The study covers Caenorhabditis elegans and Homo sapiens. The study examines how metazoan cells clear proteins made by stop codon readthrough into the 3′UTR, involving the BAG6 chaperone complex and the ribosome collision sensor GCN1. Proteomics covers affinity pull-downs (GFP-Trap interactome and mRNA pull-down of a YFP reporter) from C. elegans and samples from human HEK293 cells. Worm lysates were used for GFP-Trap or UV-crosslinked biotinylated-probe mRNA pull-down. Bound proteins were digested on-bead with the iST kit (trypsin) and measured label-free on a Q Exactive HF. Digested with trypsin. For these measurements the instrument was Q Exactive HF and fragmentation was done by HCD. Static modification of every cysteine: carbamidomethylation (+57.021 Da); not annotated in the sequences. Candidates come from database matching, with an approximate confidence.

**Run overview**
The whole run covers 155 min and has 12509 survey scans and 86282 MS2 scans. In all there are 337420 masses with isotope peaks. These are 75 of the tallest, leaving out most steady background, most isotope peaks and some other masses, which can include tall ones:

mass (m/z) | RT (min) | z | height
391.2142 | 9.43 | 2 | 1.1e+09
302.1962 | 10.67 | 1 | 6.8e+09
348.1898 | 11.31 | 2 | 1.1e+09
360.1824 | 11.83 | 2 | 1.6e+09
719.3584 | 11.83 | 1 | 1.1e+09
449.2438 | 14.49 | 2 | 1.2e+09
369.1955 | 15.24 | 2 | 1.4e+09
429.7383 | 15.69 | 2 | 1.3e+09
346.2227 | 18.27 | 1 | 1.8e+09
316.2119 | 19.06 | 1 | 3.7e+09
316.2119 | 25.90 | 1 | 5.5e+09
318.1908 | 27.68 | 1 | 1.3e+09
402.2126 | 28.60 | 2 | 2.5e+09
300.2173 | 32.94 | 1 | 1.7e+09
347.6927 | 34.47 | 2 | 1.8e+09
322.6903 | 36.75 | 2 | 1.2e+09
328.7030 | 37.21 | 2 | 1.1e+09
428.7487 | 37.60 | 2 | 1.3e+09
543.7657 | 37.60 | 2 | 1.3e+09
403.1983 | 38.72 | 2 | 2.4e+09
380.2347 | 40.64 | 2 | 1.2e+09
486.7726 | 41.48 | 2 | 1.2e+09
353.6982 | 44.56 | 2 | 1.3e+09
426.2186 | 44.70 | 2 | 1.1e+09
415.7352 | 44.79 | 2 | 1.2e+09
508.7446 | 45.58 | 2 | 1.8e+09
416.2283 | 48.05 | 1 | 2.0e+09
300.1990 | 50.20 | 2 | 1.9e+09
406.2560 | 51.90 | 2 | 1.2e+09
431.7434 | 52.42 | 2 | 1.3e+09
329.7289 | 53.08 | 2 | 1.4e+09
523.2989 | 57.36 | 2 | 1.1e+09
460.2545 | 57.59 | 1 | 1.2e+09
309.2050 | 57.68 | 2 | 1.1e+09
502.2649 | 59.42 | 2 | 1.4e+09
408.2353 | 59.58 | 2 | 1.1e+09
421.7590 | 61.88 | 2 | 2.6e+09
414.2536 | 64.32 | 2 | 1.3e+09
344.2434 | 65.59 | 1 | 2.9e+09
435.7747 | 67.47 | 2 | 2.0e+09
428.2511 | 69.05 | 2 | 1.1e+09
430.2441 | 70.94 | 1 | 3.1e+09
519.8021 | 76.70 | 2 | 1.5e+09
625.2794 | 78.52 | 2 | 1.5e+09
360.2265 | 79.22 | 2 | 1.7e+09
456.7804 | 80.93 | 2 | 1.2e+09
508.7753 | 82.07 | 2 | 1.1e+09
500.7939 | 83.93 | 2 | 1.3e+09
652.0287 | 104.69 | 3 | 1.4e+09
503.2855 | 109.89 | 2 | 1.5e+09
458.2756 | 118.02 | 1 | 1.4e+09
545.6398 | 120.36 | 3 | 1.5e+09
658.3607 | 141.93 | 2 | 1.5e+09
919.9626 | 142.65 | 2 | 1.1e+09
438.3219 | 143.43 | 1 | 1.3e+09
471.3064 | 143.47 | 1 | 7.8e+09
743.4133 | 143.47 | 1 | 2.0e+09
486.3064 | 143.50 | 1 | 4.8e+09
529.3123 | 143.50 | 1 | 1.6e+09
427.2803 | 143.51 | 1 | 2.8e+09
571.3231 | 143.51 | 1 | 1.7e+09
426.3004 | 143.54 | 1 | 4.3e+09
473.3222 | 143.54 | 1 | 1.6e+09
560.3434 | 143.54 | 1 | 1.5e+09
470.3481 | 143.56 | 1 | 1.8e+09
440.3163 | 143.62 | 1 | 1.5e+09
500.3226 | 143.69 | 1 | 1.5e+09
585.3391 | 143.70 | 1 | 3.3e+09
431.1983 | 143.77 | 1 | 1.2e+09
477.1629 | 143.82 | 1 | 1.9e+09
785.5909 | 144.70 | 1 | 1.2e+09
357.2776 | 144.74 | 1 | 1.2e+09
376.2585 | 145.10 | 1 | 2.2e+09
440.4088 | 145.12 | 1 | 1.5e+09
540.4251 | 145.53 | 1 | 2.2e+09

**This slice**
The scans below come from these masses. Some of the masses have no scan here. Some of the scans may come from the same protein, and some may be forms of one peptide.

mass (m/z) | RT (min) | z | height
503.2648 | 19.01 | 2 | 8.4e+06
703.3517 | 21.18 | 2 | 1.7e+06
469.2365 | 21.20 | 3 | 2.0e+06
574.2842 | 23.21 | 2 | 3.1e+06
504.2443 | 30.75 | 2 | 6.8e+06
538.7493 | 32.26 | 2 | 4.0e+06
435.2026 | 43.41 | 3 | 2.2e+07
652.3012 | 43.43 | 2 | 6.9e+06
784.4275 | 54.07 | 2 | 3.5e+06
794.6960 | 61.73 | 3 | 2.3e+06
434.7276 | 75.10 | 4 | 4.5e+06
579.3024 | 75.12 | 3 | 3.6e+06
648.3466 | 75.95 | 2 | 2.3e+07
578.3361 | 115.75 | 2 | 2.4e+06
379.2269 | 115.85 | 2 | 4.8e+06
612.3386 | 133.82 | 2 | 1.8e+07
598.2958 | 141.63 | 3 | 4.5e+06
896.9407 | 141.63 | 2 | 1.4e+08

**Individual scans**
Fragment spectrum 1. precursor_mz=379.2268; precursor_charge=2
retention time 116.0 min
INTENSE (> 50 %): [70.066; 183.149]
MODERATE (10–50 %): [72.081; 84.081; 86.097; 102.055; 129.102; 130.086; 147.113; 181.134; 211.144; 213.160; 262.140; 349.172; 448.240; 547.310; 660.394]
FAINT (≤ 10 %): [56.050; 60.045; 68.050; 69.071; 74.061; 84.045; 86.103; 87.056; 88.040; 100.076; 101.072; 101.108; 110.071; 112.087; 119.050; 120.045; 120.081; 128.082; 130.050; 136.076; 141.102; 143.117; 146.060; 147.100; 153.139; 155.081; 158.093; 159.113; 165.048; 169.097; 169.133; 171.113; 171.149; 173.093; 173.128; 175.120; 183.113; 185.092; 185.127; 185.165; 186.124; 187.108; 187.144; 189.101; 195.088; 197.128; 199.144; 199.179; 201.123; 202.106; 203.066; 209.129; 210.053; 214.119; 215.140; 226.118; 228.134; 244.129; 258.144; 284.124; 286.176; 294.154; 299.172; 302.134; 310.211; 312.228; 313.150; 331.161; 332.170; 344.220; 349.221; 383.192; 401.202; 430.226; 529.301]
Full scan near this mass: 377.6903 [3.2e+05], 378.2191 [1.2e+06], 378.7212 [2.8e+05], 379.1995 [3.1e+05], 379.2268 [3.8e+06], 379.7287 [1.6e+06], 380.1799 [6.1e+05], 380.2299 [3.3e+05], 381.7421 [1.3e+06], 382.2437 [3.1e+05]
Matched peaks:
immonium P 70.07
a2 183.15
y3 349.17
immonium L/I 86.10
b2 211.14
y1 147.11
y5 547.31
y4 448.24
y1-H2O 129.10
immonium K-NH3 84.08
immonium V 72.08
y1-NH3 130.09
y2 262.14
y6 660.39
int. LV 213.16
int. VV 199.14
int. VV-CO 171.15
b3 310.21
int. LV-CO 185.17
y3-H2O 331.16
y2-H2O 244.13
int. VS 187.11
y4-H2O 430.23
int. VSD 302.13
immonium D 88.04
int. VSD-H2O 284.12
int. LVV 312.23
int. SD 203.07
int. VVSD 401.20
int. VS-H2O 169.10
y5-H2O 529.30
immonium S 60.05
immonium K 101.11
int. VVS 286.18
int. VS-CO 159.11
Best match: PLVVSDK [99%]

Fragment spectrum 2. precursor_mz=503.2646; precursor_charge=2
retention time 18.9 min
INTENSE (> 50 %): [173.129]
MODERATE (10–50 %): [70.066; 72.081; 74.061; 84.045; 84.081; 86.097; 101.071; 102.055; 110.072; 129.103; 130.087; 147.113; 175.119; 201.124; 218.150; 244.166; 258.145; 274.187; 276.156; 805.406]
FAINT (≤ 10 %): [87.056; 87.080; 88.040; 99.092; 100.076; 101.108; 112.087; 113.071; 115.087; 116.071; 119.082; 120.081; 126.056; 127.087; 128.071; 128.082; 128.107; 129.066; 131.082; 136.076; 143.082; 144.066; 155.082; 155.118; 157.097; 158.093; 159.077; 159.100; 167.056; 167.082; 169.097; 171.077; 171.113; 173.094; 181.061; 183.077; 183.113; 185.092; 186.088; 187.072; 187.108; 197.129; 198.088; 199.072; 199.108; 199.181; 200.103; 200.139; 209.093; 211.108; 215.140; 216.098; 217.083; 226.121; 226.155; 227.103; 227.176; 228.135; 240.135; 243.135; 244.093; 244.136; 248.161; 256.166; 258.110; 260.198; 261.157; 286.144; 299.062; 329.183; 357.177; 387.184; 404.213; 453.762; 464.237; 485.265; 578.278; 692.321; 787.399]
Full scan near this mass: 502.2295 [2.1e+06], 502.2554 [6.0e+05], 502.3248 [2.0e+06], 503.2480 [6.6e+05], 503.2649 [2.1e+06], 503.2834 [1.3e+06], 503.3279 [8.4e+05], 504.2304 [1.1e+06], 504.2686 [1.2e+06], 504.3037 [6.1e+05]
Matched peaks:
a2 173.13
y1-H2O 129.10
immonium L/I 86.10
y1 147.11
b2 201.12
immonium K-NH3 84.08
y7 805.41
y1-NH3 130.09
immonium V 72.08
immonium E 102.06
immonium E-H2O 84.05
a1 74.06
y6 692.32
immonium N 87.06
y2 248.16
y5 578.28
b2-H2O 183.11
immonium K 101.11
y4 464.24
y7-H2O 787.40
Best match: TVLNNSETK [99%]

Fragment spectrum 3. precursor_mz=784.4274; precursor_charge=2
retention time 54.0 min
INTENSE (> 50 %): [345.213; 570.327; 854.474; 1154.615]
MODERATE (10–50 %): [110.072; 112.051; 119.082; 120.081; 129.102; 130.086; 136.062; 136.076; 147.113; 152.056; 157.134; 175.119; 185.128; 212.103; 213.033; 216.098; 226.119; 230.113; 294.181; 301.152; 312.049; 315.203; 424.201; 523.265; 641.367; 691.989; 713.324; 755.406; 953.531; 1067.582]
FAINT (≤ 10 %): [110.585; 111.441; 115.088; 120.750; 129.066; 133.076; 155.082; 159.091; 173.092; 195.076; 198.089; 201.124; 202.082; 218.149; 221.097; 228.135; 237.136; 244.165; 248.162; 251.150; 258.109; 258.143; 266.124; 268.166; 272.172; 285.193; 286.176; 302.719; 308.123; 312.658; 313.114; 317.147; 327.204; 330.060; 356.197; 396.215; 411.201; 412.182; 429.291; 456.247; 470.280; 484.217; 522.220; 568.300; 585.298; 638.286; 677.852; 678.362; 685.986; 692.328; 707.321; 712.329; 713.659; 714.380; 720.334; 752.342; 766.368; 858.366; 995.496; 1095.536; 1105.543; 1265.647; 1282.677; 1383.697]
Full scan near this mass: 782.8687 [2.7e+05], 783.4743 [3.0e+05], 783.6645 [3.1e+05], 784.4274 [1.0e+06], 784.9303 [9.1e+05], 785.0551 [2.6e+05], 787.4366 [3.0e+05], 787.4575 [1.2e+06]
Matched peaks:
y3 345.21
y5 570.33
y8 854.47
y11 1154.62
b2 185.13
y1 147.11
int. TQ 230.11
y7 755.41
y1-H2O 129.10
y6 641.37
y10 1067.58
y1-NH3 130.09
a2 157.13
int. PQ 226.12
y9 953.53
int. QS 216.10
int. ATQ 301.15
int. TQ-H2O 212.10
y2 248.16
b3 286.18
int. AT 173.09
b7 714.38
y3-H2O 327.20
int. TQS 317.15
b3-H2O 268.17
int. SN 202.08
int. QS-H2O 198.09
int. NAPQ 411.20
y4-NH3 456.25
y12 1282.68
int. AT-H2O 155.08
y12-NH3 1265.65
Best match: IATQSNVVNAPQPTK [99%]

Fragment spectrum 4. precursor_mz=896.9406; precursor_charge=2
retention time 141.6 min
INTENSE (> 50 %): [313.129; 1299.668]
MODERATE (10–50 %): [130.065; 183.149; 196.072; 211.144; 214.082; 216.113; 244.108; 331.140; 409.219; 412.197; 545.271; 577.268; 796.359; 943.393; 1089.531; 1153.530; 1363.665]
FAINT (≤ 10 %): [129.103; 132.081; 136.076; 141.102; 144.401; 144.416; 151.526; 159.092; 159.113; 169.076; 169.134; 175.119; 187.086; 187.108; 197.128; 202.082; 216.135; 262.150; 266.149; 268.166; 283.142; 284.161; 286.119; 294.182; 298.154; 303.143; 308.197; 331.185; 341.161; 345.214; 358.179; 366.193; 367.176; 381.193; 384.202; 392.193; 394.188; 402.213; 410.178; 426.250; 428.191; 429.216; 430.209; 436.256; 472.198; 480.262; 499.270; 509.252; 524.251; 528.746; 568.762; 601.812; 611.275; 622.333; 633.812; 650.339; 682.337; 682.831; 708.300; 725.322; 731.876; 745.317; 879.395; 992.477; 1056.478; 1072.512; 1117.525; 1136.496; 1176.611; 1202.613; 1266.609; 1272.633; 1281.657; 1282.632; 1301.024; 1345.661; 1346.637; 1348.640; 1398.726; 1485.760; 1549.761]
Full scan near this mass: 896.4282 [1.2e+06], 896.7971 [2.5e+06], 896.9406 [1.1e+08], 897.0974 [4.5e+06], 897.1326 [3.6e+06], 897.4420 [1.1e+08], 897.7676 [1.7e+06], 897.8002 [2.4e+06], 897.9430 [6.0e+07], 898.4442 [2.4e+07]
Matched peaks:
y12-CH4SO 1299.67
b3-H2O 313.13
y12 1363.67
b2 244.11
y10^2+ 577.27
y10-CH4SO 1089.53
b3 331.14
y10 1153.53
int. PL-CO 183.15
int. PL 211.14
y3 409.22
y8 943.39
b4-H2O 412.20
a2 216.11
y7 796.36
y10-CH4SO^2+ 545.27
y8-CH4SO 879.40
int. PIM[Oxidation] 358.18
int. SV-CO 159.11
y6 725.32
y11-CH4SO 1202.61
y11^2+ 633.81
y12^2+ 682.34
y9 1056.48
immonium W 159.09
int. VP 197.13
y11 1266.61
y1 175.12
y5 611.28
int. NS 202.08
y14-CH4SO 1485.76
a4 402.21
y12-H2O 1345.66
int. SV 187.11
y9-CH4SO 992.48
y4 524.25
y13^2+ 731.88
b6-H2O 622.33
y9^2+ 528.75
int. PLP 308.20
int. SVP 284.16
y2 262.15
b4 430.21
b5-H2O 509.25
y12-NH3 1346.64
int. SVP-H2O 266.15
y6-NH3 708.30
int. PIM[Oxidation]A 429.22
y14 1549.76
y8^2+ 472.20
int. VP-CO 169.13
y10-NH3 1136.50
a3 303.14
y11-CH4SO^2+ 601.81
y3-NH3 392.19
y12-CH4SO^2+ 650.34
Best match: GWSVPLPIM[Oxidation]ANSDFSR [99%]

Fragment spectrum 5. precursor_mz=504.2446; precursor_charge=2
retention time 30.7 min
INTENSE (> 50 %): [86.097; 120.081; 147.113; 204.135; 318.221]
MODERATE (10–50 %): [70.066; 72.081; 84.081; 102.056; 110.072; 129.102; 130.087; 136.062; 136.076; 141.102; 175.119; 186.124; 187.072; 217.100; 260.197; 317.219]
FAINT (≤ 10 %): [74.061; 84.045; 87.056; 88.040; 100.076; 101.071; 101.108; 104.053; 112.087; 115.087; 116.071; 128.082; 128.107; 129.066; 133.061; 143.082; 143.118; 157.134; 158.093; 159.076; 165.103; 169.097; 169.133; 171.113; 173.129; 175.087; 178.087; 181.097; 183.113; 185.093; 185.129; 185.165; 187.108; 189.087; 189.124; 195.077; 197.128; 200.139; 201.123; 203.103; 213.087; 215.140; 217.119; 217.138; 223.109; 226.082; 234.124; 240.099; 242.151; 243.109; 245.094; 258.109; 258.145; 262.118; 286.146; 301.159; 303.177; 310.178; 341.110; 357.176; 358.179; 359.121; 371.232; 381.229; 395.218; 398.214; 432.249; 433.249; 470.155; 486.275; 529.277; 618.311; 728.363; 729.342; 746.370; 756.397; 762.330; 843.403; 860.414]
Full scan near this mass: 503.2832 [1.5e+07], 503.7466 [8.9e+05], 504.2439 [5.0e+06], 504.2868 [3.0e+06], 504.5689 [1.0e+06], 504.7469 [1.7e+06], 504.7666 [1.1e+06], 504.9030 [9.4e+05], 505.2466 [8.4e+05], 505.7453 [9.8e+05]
Matched peaks:
immonium F 120.08
immonium L/I 86.10
y1 147.11
y1-H2O 129.10
immonium K-NH3 84.08
y1-NH3 130.09
y2 260.20
immonium E 102.06
immonium E-H2O 84.05
immonium Q 101.07
immonium N 87.06
b2-NH3 245.09
y5 618.31
y7 860.41
b2 262.12
y6-NH3 729.34
immonium D 88.04
y3-H2O 371.23
immonium K 101.11
int. NDE 359.12
y6 746.37
y6-H2O 728.36
int. NDE-H2O 341.11
a2 234.12
Best match: FNQNDELK [95%]

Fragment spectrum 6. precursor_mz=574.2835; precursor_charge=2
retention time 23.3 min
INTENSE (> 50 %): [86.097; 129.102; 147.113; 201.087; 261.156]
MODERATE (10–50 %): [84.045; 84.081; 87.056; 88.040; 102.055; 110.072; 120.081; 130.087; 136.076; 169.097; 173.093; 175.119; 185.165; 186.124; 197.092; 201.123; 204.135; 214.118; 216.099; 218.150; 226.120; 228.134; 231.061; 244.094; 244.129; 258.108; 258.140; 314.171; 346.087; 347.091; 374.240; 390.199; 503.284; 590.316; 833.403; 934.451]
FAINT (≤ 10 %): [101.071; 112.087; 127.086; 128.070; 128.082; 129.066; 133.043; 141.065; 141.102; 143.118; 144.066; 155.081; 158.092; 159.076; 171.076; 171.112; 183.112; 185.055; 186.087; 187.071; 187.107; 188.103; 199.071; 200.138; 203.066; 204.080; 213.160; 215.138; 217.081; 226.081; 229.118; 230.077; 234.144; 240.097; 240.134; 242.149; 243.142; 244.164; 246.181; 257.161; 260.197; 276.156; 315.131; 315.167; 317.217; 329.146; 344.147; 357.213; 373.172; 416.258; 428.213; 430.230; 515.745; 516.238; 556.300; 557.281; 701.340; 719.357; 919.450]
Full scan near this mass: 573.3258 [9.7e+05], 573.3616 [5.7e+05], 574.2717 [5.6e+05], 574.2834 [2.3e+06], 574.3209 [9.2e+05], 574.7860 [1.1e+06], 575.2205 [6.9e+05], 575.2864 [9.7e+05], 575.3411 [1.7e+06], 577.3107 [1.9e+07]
Matched peaks:
y1-H2O 129.10
immonium L/I 86.10
y1 147.11
b2 214.12
immonium K-NH3 84.08
y1-NH3 130.09
y5 590.32
y3 390.20
y4 503.28
b2-NH3 197.09
y8 934.45
a2 186.12
immonium E 102.06
immonium N 87.06
y7 833.40
immonium E-H2O 84.05
b3 315.17
y6 719.36
y2 276.16
y3-NH3 373.17
y9-NH3^2+ 516.24
y9-H2O^2+ 515.75
Best match: VNTNESLNEK [99%]

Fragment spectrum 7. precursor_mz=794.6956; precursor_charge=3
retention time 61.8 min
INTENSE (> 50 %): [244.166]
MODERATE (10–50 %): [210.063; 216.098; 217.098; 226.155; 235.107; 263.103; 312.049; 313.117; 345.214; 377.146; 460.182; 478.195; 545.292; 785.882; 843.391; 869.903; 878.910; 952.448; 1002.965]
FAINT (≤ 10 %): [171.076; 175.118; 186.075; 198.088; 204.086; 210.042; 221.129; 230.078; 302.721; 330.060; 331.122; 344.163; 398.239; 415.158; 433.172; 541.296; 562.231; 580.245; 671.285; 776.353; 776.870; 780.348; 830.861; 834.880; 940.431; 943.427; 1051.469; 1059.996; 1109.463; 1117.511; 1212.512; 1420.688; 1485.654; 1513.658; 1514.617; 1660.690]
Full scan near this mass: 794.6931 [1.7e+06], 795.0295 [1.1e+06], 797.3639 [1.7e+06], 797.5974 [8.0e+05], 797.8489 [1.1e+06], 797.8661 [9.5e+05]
Matched peaks:
y2 244.17
y16^2+ 878.91
b2 263.10
y17^2+ 952.45
y14^2+ 785.88
a2 235.11
y15^2+ 843.39
y2-H2O 226.16
int. NT 216.10
y18^2+ 1002.97
b4-H2O 460.18
y3 345.21
y16-H2O^2+ 869.90
y5 545.29
b3 377.15
b4 478.20
y20^2+ 1117.51
y17-H2O^2+ 943.43
y19^2+ 1060.00
int. NT-H2O 198.09
y19-NH3^2+ 1051.47
y14-H2O^2+ 776.87
y15-NH3^2+ 834.88
b10-H2O 1109.46
int. DN 230.08
y4-H2O 398.24
Best match: FDNTFADSTQSHRVDDEATPK with an M+1 precursor [99%]

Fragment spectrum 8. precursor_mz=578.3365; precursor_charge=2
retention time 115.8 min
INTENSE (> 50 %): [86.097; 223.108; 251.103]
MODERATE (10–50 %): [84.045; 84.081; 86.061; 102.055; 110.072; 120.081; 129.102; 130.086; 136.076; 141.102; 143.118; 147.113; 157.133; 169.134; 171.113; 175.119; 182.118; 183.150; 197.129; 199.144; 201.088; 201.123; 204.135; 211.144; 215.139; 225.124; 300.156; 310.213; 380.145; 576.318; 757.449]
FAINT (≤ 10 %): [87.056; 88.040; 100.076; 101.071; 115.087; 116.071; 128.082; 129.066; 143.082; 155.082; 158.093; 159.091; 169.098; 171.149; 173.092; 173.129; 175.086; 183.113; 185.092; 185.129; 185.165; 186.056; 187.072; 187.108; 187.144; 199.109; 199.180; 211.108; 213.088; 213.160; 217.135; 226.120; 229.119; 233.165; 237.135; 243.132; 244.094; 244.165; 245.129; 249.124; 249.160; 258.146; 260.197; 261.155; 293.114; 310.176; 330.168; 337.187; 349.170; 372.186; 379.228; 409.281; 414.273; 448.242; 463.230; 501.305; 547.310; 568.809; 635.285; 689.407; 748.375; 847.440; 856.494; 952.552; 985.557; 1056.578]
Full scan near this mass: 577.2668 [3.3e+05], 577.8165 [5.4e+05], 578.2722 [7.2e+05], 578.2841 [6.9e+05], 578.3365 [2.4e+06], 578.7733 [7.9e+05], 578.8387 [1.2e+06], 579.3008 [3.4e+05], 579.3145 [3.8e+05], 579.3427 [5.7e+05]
Compared with scan 1, the neutral mass is about 398.22 Da heavier. Recurring here: that scan's y1, y3, y4 and y5.
Matched peaks:
immonium L/I 86.10
b2 171.11
y1-H2O 129.10
b3 300.16
y7 757.45
a2 143.12
y1 147.11
immonium K-NH3 84.08
immonium E 102.06
y1-NH3 130.09
int. VPL 310.21
immonium E-H2O 84.05
y4 448.24
y3 349.17
y7^2+ 379.23
y5 547.31
int. VPLV 409.28
y9 985.56
immonium D 88.04
Best match: VAEVPLVVSDK [99%]

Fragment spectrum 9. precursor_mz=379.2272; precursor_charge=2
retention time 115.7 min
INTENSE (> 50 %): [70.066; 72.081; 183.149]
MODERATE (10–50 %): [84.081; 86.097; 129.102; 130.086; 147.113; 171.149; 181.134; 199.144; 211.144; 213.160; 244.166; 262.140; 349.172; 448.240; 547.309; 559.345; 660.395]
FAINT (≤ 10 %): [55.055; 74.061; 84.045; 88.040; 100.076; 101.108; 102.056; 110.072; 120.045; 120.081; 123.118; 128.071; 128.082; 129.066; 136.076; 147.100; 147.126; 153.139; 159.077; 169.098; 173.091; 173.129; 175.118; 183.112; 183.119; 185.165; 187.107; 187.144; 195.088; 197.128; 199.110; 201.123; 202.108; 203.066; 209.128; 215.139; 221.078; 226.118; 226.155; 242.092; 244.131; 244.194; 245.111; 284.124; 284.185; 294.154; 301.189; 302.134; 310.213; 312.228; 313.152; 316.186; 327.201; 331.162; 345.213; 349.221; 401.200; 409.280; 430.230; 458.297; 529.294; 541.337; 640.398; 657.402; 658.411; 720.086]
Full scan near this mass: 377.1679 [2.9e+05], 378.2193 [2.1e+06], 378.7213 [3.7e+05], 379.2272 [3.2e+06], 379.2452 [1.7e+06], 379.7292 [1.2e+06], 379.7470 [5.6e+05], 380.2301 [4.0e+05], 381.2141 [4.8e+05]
The same precursor as scan 1 and at about the same time. The peaks in common include that scan's b2, b3, y1, y2, y3, y4, y5 and y6.
Matched peaks:
immonium P 70.07
a2 183.15
immonium V 72.08
y3 349.17
int. VV-CO 171.15
b2 211.14
y1 147.11
immonium L/I 86.10
y5 547.31
y4 448.24
y1-H2O 129.10
y2 262.14
int. VV 199.14
y6 660.40
immonium K-NH3 84.08
y1-NH3 130.09
int. LV 213.16
b3 310.21
int. LV-CO 185.17
y3-H2O 331.16
y2-H2O 244.13
immonium K 101.11
int. VSD 302.13
int. VS 187.11
y4-H2O 430.23
int. LVV 312.23
int. SD 203.07
immonium D 88.04
y5-H2O 529.29
int. VSD-H2O 284.12
int. VS-H2O 169.10
y2-NH3 245.11
b4 409.28
Best match: PLVVSDK [99%]

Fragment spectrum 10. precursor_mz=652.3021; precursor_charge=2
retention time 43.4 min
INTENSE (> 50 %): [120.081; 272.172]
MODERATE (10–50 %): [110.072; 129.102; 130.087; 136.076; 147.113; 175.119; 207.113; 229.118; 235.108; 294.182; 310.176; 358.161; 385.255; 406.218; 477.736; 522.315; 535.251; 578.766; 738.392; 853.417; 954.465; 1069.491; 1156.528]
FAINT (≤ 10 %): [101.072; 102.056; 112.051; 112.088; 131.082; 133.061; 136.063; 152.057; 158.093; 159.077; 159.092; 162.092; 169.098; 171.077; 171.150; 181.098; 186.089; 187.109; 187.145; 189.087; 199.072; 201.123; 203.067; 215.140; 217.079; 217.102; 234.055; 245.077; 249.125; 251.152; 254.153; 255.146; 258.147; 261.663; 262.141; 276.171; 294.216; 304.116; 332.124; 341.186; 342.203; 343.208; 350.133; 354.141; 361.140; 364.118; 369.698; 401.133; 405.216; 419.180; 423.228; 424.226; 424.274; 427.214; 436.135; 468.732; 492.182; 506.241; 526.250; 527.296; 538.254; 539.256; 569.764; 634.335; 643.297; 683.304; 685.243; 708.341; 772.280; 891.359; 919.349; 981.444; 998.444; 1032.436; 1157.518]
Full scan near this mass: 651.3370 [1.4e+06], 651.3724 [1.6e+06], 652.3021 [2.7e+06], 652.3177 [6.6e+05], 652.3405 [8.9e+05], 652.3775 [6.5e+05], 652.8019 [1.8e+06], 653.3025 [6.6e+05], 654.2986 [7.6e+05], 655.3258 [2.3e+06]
Matched peaks:
immonium F 120.08
y2 272.17
a2 207.11
y6 738.39
y1 175.12
y9 1069.49
y4 522.32
y7 853.42
y3 385.26
y10 1156.53
y8 954.47
y10^2+ 578.77
b2 235.11
y8^2+ 477.74
immonium H 110.07
y9^2+ 535.25
b3-H2O 332.12
y6^2+ 369.70
y10-H2O^2+ 569.76
b8 919.35
b3 350.13
int. SD 203.07
immonium E 102.06
y2-NH3 255.15
y7^2+ 427.21
y1-NH3 158.09
int. SDT 304.12
y9-H2O^2+ 526.25
p-H2O^2+ 643.30
y8-H2O^2+ 468.73
immonium R-NH3 112.09
y5-NH3 634.34
int. HI 251.15
int. SEH 354.14
b9 1032.44
Best match: FSDTDSEHIPR [99%]

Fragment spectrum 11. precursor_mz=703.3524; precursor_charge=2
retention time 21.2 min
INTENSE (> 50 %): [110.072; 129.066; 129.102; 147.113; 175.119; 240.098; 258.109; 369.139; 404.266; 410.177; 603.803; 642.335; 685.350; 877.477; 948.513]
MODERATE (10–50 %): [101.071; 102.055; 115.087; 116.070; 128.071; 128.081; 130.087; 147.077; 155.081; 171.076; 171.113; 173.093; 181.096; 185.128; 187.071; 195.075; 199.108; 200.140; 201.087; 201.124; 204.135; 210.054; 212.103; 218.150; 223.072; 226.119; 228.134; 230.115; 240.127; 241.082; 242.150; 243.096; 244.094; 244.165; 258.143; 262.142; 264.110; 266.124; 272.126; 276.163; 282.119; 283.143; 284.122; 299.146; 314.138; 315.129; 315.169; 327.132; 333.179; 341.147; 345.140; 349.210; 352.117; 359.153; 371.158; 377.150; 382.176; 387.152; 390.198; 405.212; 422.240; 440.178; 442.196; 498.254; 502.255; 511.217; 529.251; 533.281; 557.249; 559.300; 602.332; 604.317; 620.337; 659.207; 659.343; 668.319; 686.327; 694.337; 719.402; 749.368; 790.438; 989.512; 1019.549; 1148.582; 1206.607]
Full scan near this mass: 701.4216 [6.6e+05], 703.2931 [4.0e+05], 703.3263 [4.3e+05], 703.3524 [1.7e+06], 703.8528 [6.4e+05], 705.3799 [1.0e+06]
Matched peaks:
b2-H2O 240.10
y1-H2O 129.10
y8 877.48
y1 147.11
b3-H2O 369.14
b2 258.11
y3 404.27
y9 948.51
y11 1148.58
y1-NH3 130.09
y10 1019.55
y6 719.40
b4-H2O 440.18
a1 102.06
y7 790.44
y5 620.34
int. EAA 272.13
b2-NH3 241.08
p-H2O^2+ 694.34
b3 387.15
a2 230.12
int. SAV 258.14
b5-H2O 511.22
immonium Q 101.07
y4-NH3 502.26
a3 359.15
y5-H2O 602.33
Best match: EQEAASAVTDTRK [99%]

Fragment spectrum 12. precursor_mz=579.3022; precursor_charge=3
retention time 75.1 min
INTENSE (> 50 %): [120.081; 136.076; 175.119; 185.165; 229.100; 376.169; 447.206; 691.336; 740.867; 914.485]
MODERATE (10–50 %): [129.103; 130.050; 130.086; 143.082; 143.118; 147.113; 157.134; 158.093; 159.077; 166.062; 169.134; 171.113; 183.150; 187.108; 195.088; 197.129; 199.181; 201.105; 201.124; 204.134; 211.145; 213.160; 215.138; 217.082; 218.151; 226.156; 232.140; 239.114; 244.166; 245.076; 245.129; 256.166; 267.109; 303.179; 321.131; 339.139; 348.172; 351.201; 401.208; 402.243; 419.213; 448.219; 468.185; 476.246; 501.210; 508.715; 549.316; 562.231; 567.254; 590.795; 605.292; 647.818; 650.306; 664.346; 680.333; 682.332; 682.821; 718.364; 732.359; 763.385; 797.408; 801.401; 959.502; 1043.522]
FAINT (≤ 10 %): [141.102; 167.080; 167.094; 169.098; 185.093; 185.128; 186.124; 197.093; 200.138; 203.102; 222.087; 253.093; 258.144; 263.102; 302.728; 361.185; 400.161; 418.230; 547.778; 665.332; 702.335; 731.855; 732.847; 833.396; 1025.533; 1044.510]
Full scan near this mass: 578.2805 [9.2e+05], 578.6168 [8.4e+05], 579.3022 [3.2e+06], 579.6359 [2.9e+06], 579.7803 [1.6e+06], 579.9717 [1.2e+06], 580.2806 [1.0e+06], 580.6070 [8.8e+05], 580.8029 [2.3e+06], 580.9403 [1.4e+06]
Matched peaks:
y11^2+ 691.34
y1 175.12
y12^2+ 740.87
immonium F 120.08
y7 914.49
y6 801.40
y4 549.32
y5 664.35
y9^2+ 590.80
b2 143.08
y8 1043.52
b3 256.17
y12-NH3^2+ 732.36
y11-NH3^2+ 682.82
int. SNHE 468.19
y10^2+ 647.82
y13^2+ 797.41
int. SNH-H2O 321.13
y1-NH3 158.09
y6^2+ 401.21
int. SNH 339.14
y2 303.18
y3 402.24
y11-H2O^2+ 682.33
y12-H2O^2+ 731.86
y8-H2O 1025.53
int. HDF 400.16
Best match: AAIVSNHELHDFVQR [99%]

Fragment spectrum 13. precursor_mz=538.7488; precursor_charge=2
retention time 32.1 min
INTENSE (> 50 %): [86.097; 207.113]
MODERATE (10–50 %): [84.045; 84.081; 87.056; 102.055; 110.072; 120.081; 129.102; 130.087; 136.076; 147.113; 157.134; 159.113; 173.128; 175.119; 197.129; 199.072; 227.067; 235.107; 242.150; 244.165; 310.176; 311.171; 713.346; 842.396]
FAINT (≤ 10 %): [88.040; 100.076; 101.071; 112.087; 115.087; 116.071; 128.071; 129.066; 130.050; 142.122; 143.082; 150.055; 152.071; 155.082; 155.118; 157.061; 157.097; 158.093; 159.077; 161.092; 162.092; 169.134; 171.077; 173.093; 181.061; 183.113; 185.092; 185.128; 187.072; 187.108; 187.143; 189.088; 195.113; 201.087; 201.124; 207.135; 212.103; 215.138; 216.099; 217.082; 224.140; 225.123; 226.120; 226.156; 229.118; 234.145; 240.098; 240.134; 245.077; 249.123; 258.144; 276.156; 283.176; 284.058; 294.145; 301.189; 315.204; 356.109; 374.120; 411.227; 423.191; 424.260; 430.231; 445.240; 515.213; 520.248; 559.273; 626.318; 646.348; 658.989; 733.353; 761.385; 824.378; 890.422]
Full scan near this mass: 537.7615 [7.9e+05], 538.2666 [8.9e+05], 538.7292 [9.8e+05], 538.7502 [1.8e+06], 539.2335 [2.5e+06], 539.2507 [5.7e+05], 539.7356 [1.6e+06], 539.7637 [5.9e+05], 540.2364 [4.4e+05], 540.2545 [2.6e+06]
Matched peaks:
a2 207.11
immonium F 120.08
y1-H2O 129.10
y1 147.11
immonium E 102.06
immonium K-NH3 84.08
b2 235.11
immonium Y 136.08
immonium E-H2O 84.05
y8 842.40
y1-NH3 130.09
y2 310.18
y7 713.35
y3 411.23
y8-H2O 824.38
y6 626.32
int. SGA 216.10
Best match: SFESSGATYK [99%]

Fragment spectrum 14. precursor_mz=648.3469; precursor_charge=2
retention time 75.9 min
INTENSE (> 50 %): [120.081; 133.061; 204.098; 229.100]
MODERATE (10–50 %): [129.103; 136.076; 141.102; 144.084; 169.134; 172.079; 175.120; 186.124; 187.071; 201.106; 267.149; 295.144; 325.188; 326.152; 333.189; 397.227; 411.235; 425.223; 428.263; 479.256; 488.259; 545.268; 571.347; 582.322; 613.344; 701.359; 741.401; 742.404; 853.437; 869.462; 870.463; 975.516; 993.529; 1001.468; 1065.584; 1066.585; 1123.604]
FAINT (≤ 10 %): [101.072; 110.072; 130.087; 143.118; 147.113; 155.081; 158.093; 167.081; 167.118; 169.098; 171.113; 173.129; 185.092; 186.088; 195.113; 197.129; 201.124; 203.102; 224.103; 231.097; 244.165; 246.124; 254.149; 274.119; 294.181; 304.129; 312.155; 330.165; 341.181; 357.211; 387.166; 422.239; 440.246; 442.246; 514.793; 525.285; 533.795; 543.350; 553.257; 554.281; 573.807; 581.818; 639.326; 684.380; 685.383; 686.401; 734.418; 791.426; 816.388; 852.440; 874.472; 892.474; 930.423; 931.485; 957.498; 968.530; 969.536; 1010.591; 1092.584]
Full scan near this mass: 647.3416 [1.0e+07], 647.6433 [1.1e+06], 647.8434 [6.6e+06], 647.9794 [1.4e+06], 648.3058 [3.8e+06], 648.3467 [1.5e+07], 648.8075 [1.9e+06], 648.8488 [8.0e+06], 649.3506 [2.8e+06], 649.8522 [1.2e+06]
Matched peaks:
y1 133.06
y2 204.10
b11^2+ 582.32
y2-NH3 187.07
b9-H2O 975.52
b5 571.35
b9 993.53
immonium Y 136.08
b9-H2O^2+ 488.26
b8-H2O 874.47
b6 734.42
b7 791.43
b11-NH3^2+ 573.81
b3 357.21
b8 892.47
int. LDT-H2O 312.16
int. LDT 330.17
a5 543.35
b10 1092.58
y2-H2O 186.09
b4-H2O 440.25
Best match: KLDTIYGTTVAN [99%]

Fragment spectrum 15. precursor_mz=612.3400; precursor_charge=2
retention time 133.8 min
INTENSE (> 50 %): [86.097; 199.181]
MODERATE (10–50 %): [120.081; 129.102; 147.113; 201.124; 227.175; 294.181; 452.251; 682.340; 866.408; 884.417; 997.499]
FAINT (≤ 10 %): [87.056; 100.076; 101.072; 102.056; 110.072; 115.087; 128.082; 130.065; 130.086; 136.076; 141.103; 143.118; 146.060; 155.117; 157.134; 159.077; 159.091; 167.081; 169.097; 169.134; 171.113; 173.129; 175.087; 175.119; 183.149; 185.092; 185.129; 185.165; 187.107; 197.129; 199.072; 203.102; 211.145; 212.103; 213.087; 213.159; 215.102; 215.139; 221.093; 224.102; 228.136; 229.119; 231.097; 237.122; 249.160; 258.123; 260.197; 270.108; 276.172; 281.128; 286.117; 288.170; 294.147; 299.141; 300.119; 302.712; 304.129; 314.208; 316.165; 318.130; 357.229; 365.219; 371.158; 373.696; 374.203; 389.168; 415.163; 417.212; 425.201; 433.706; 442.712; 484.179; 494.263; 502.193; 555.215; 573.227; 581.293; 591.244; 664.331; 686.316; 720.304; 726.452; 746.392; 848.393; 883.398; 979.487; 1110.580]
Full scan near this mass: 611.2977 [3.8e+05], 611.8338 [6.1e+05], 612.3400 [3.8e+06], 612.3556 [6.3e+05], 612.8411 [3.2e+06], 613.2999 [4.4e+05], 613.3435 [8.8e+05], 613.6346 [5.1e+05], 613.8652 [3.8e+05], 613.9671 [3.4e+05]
Matched peaks:
immonium L/I 86.10
a2 199.18
b2 227.18
y6 682.34
y8 997.50
y7 884.42
y1 147.11
immonium F 120.08
y1-H2O 129.10
y4 452.25
y7-H2O 866.41
y2 294.18
y7-H2O^2+ 433.71
y1-NH3 130.09
y5 581.29
int. IW[Oxidation] 316.17
y3 365.22
int. IW[Oxidation]-CO 288.17
int. W[Oxidation]T-H2O 286.12
immonium E 102.06
int. W[Oxidation]T 304.13
int. TESA 389.17
int. TE 231.10
int. TES 318.13
y9 1110.58
int. TES-H2O 300.12
immonium W 159.09
int. TE-H2O 213.09
int. SA 159.08
y6-H2O 664.33
y7^2+ 442.71
y2-H2O 276.17
y8-H2O 979.49
int. TE-CO 203.10
int. IW[Oxidation]T 417.21
Best match: LIIW[Oxidation]TESAFK [90%]

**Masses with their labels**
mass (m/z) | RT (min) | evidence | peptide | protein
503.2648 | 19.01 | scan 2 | TVLNNSETK | rcs-1
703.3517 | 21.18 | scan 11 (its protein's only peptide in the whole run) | EQEAASAVTDTRK | mnat-1 (rests on one peptide)
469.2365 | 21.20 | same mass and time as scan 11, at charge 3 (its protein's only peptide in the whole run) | EQEAASAVTDTRK | mnat-1 (rests on one peptide)
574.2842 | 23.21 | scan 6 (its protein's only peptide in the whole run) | VNTNESLNEK | efr-3 (rests on one peptide)
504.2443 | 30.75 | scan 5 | FNQNDELK | F44E2.8
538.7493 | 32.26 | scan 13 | SFESSGATYK | rcs-1
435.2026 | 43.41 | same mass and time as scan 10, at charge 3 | FSDTDSEHIPR | rcs-1
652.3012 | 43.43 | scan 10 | FSDTDSEHIPR | rcs-1
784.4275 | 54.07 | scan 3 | IATQSNVVNAPQPTK | rcs-1
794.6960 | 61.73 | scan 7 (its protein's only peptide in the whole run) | FDNTFADSTQSHRVDDEATPK with an M+1 precursor | efr-3 (rests on one peptide)
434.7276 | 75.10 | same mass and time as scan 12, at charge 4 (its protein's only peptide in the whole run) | AAIVSNHELHDFVQR | efl-1 (rests on one peptide)
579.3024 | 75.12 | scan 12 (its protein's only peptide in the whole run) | AAIVSNHELHDFVQR | efl-1 (rests on one peptide)
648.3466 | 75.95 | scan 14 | KLDTIYGTTVAN | rpl-4
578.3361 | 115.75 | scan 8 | VAEVPLVVSDK | rpl-4
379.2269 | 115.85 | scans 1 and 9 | PLVVSDK | rpl-4
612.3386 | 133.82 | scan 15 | LIIW[Oxidation]TESAFK | rpl-4
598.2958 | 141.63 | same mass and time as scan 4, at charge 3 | GWSVPLPIM[Oxidation]ANSDFSR | rpl-4
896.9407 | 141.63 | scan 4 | GWSVPLPIM[Oxidation]ANSDFSR | rpl-4

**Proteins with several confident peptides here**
- Scans 1, 4, 8, 9, 14 and 15: 5 peptides of Large ribosomal subunit protein uL4 (rpl-4, O02056). These scans cover residues 146-156, 248-269 and 276-291 of its 345 residues.
- Scans 2, 3, 10 and 13: 4 peptides of RING-type domain-containing protein (rcs-1, A8WFJ8). These scans cover residues 13-23, 148-156, 177-186 and 273-287 of its 302 residues.
- Scans 6 and 7: 2 peptides of Protein EFR3 homolog (efr-3, Q09263). These scans cover residues 224-244 and 808-817 of its 859 residues.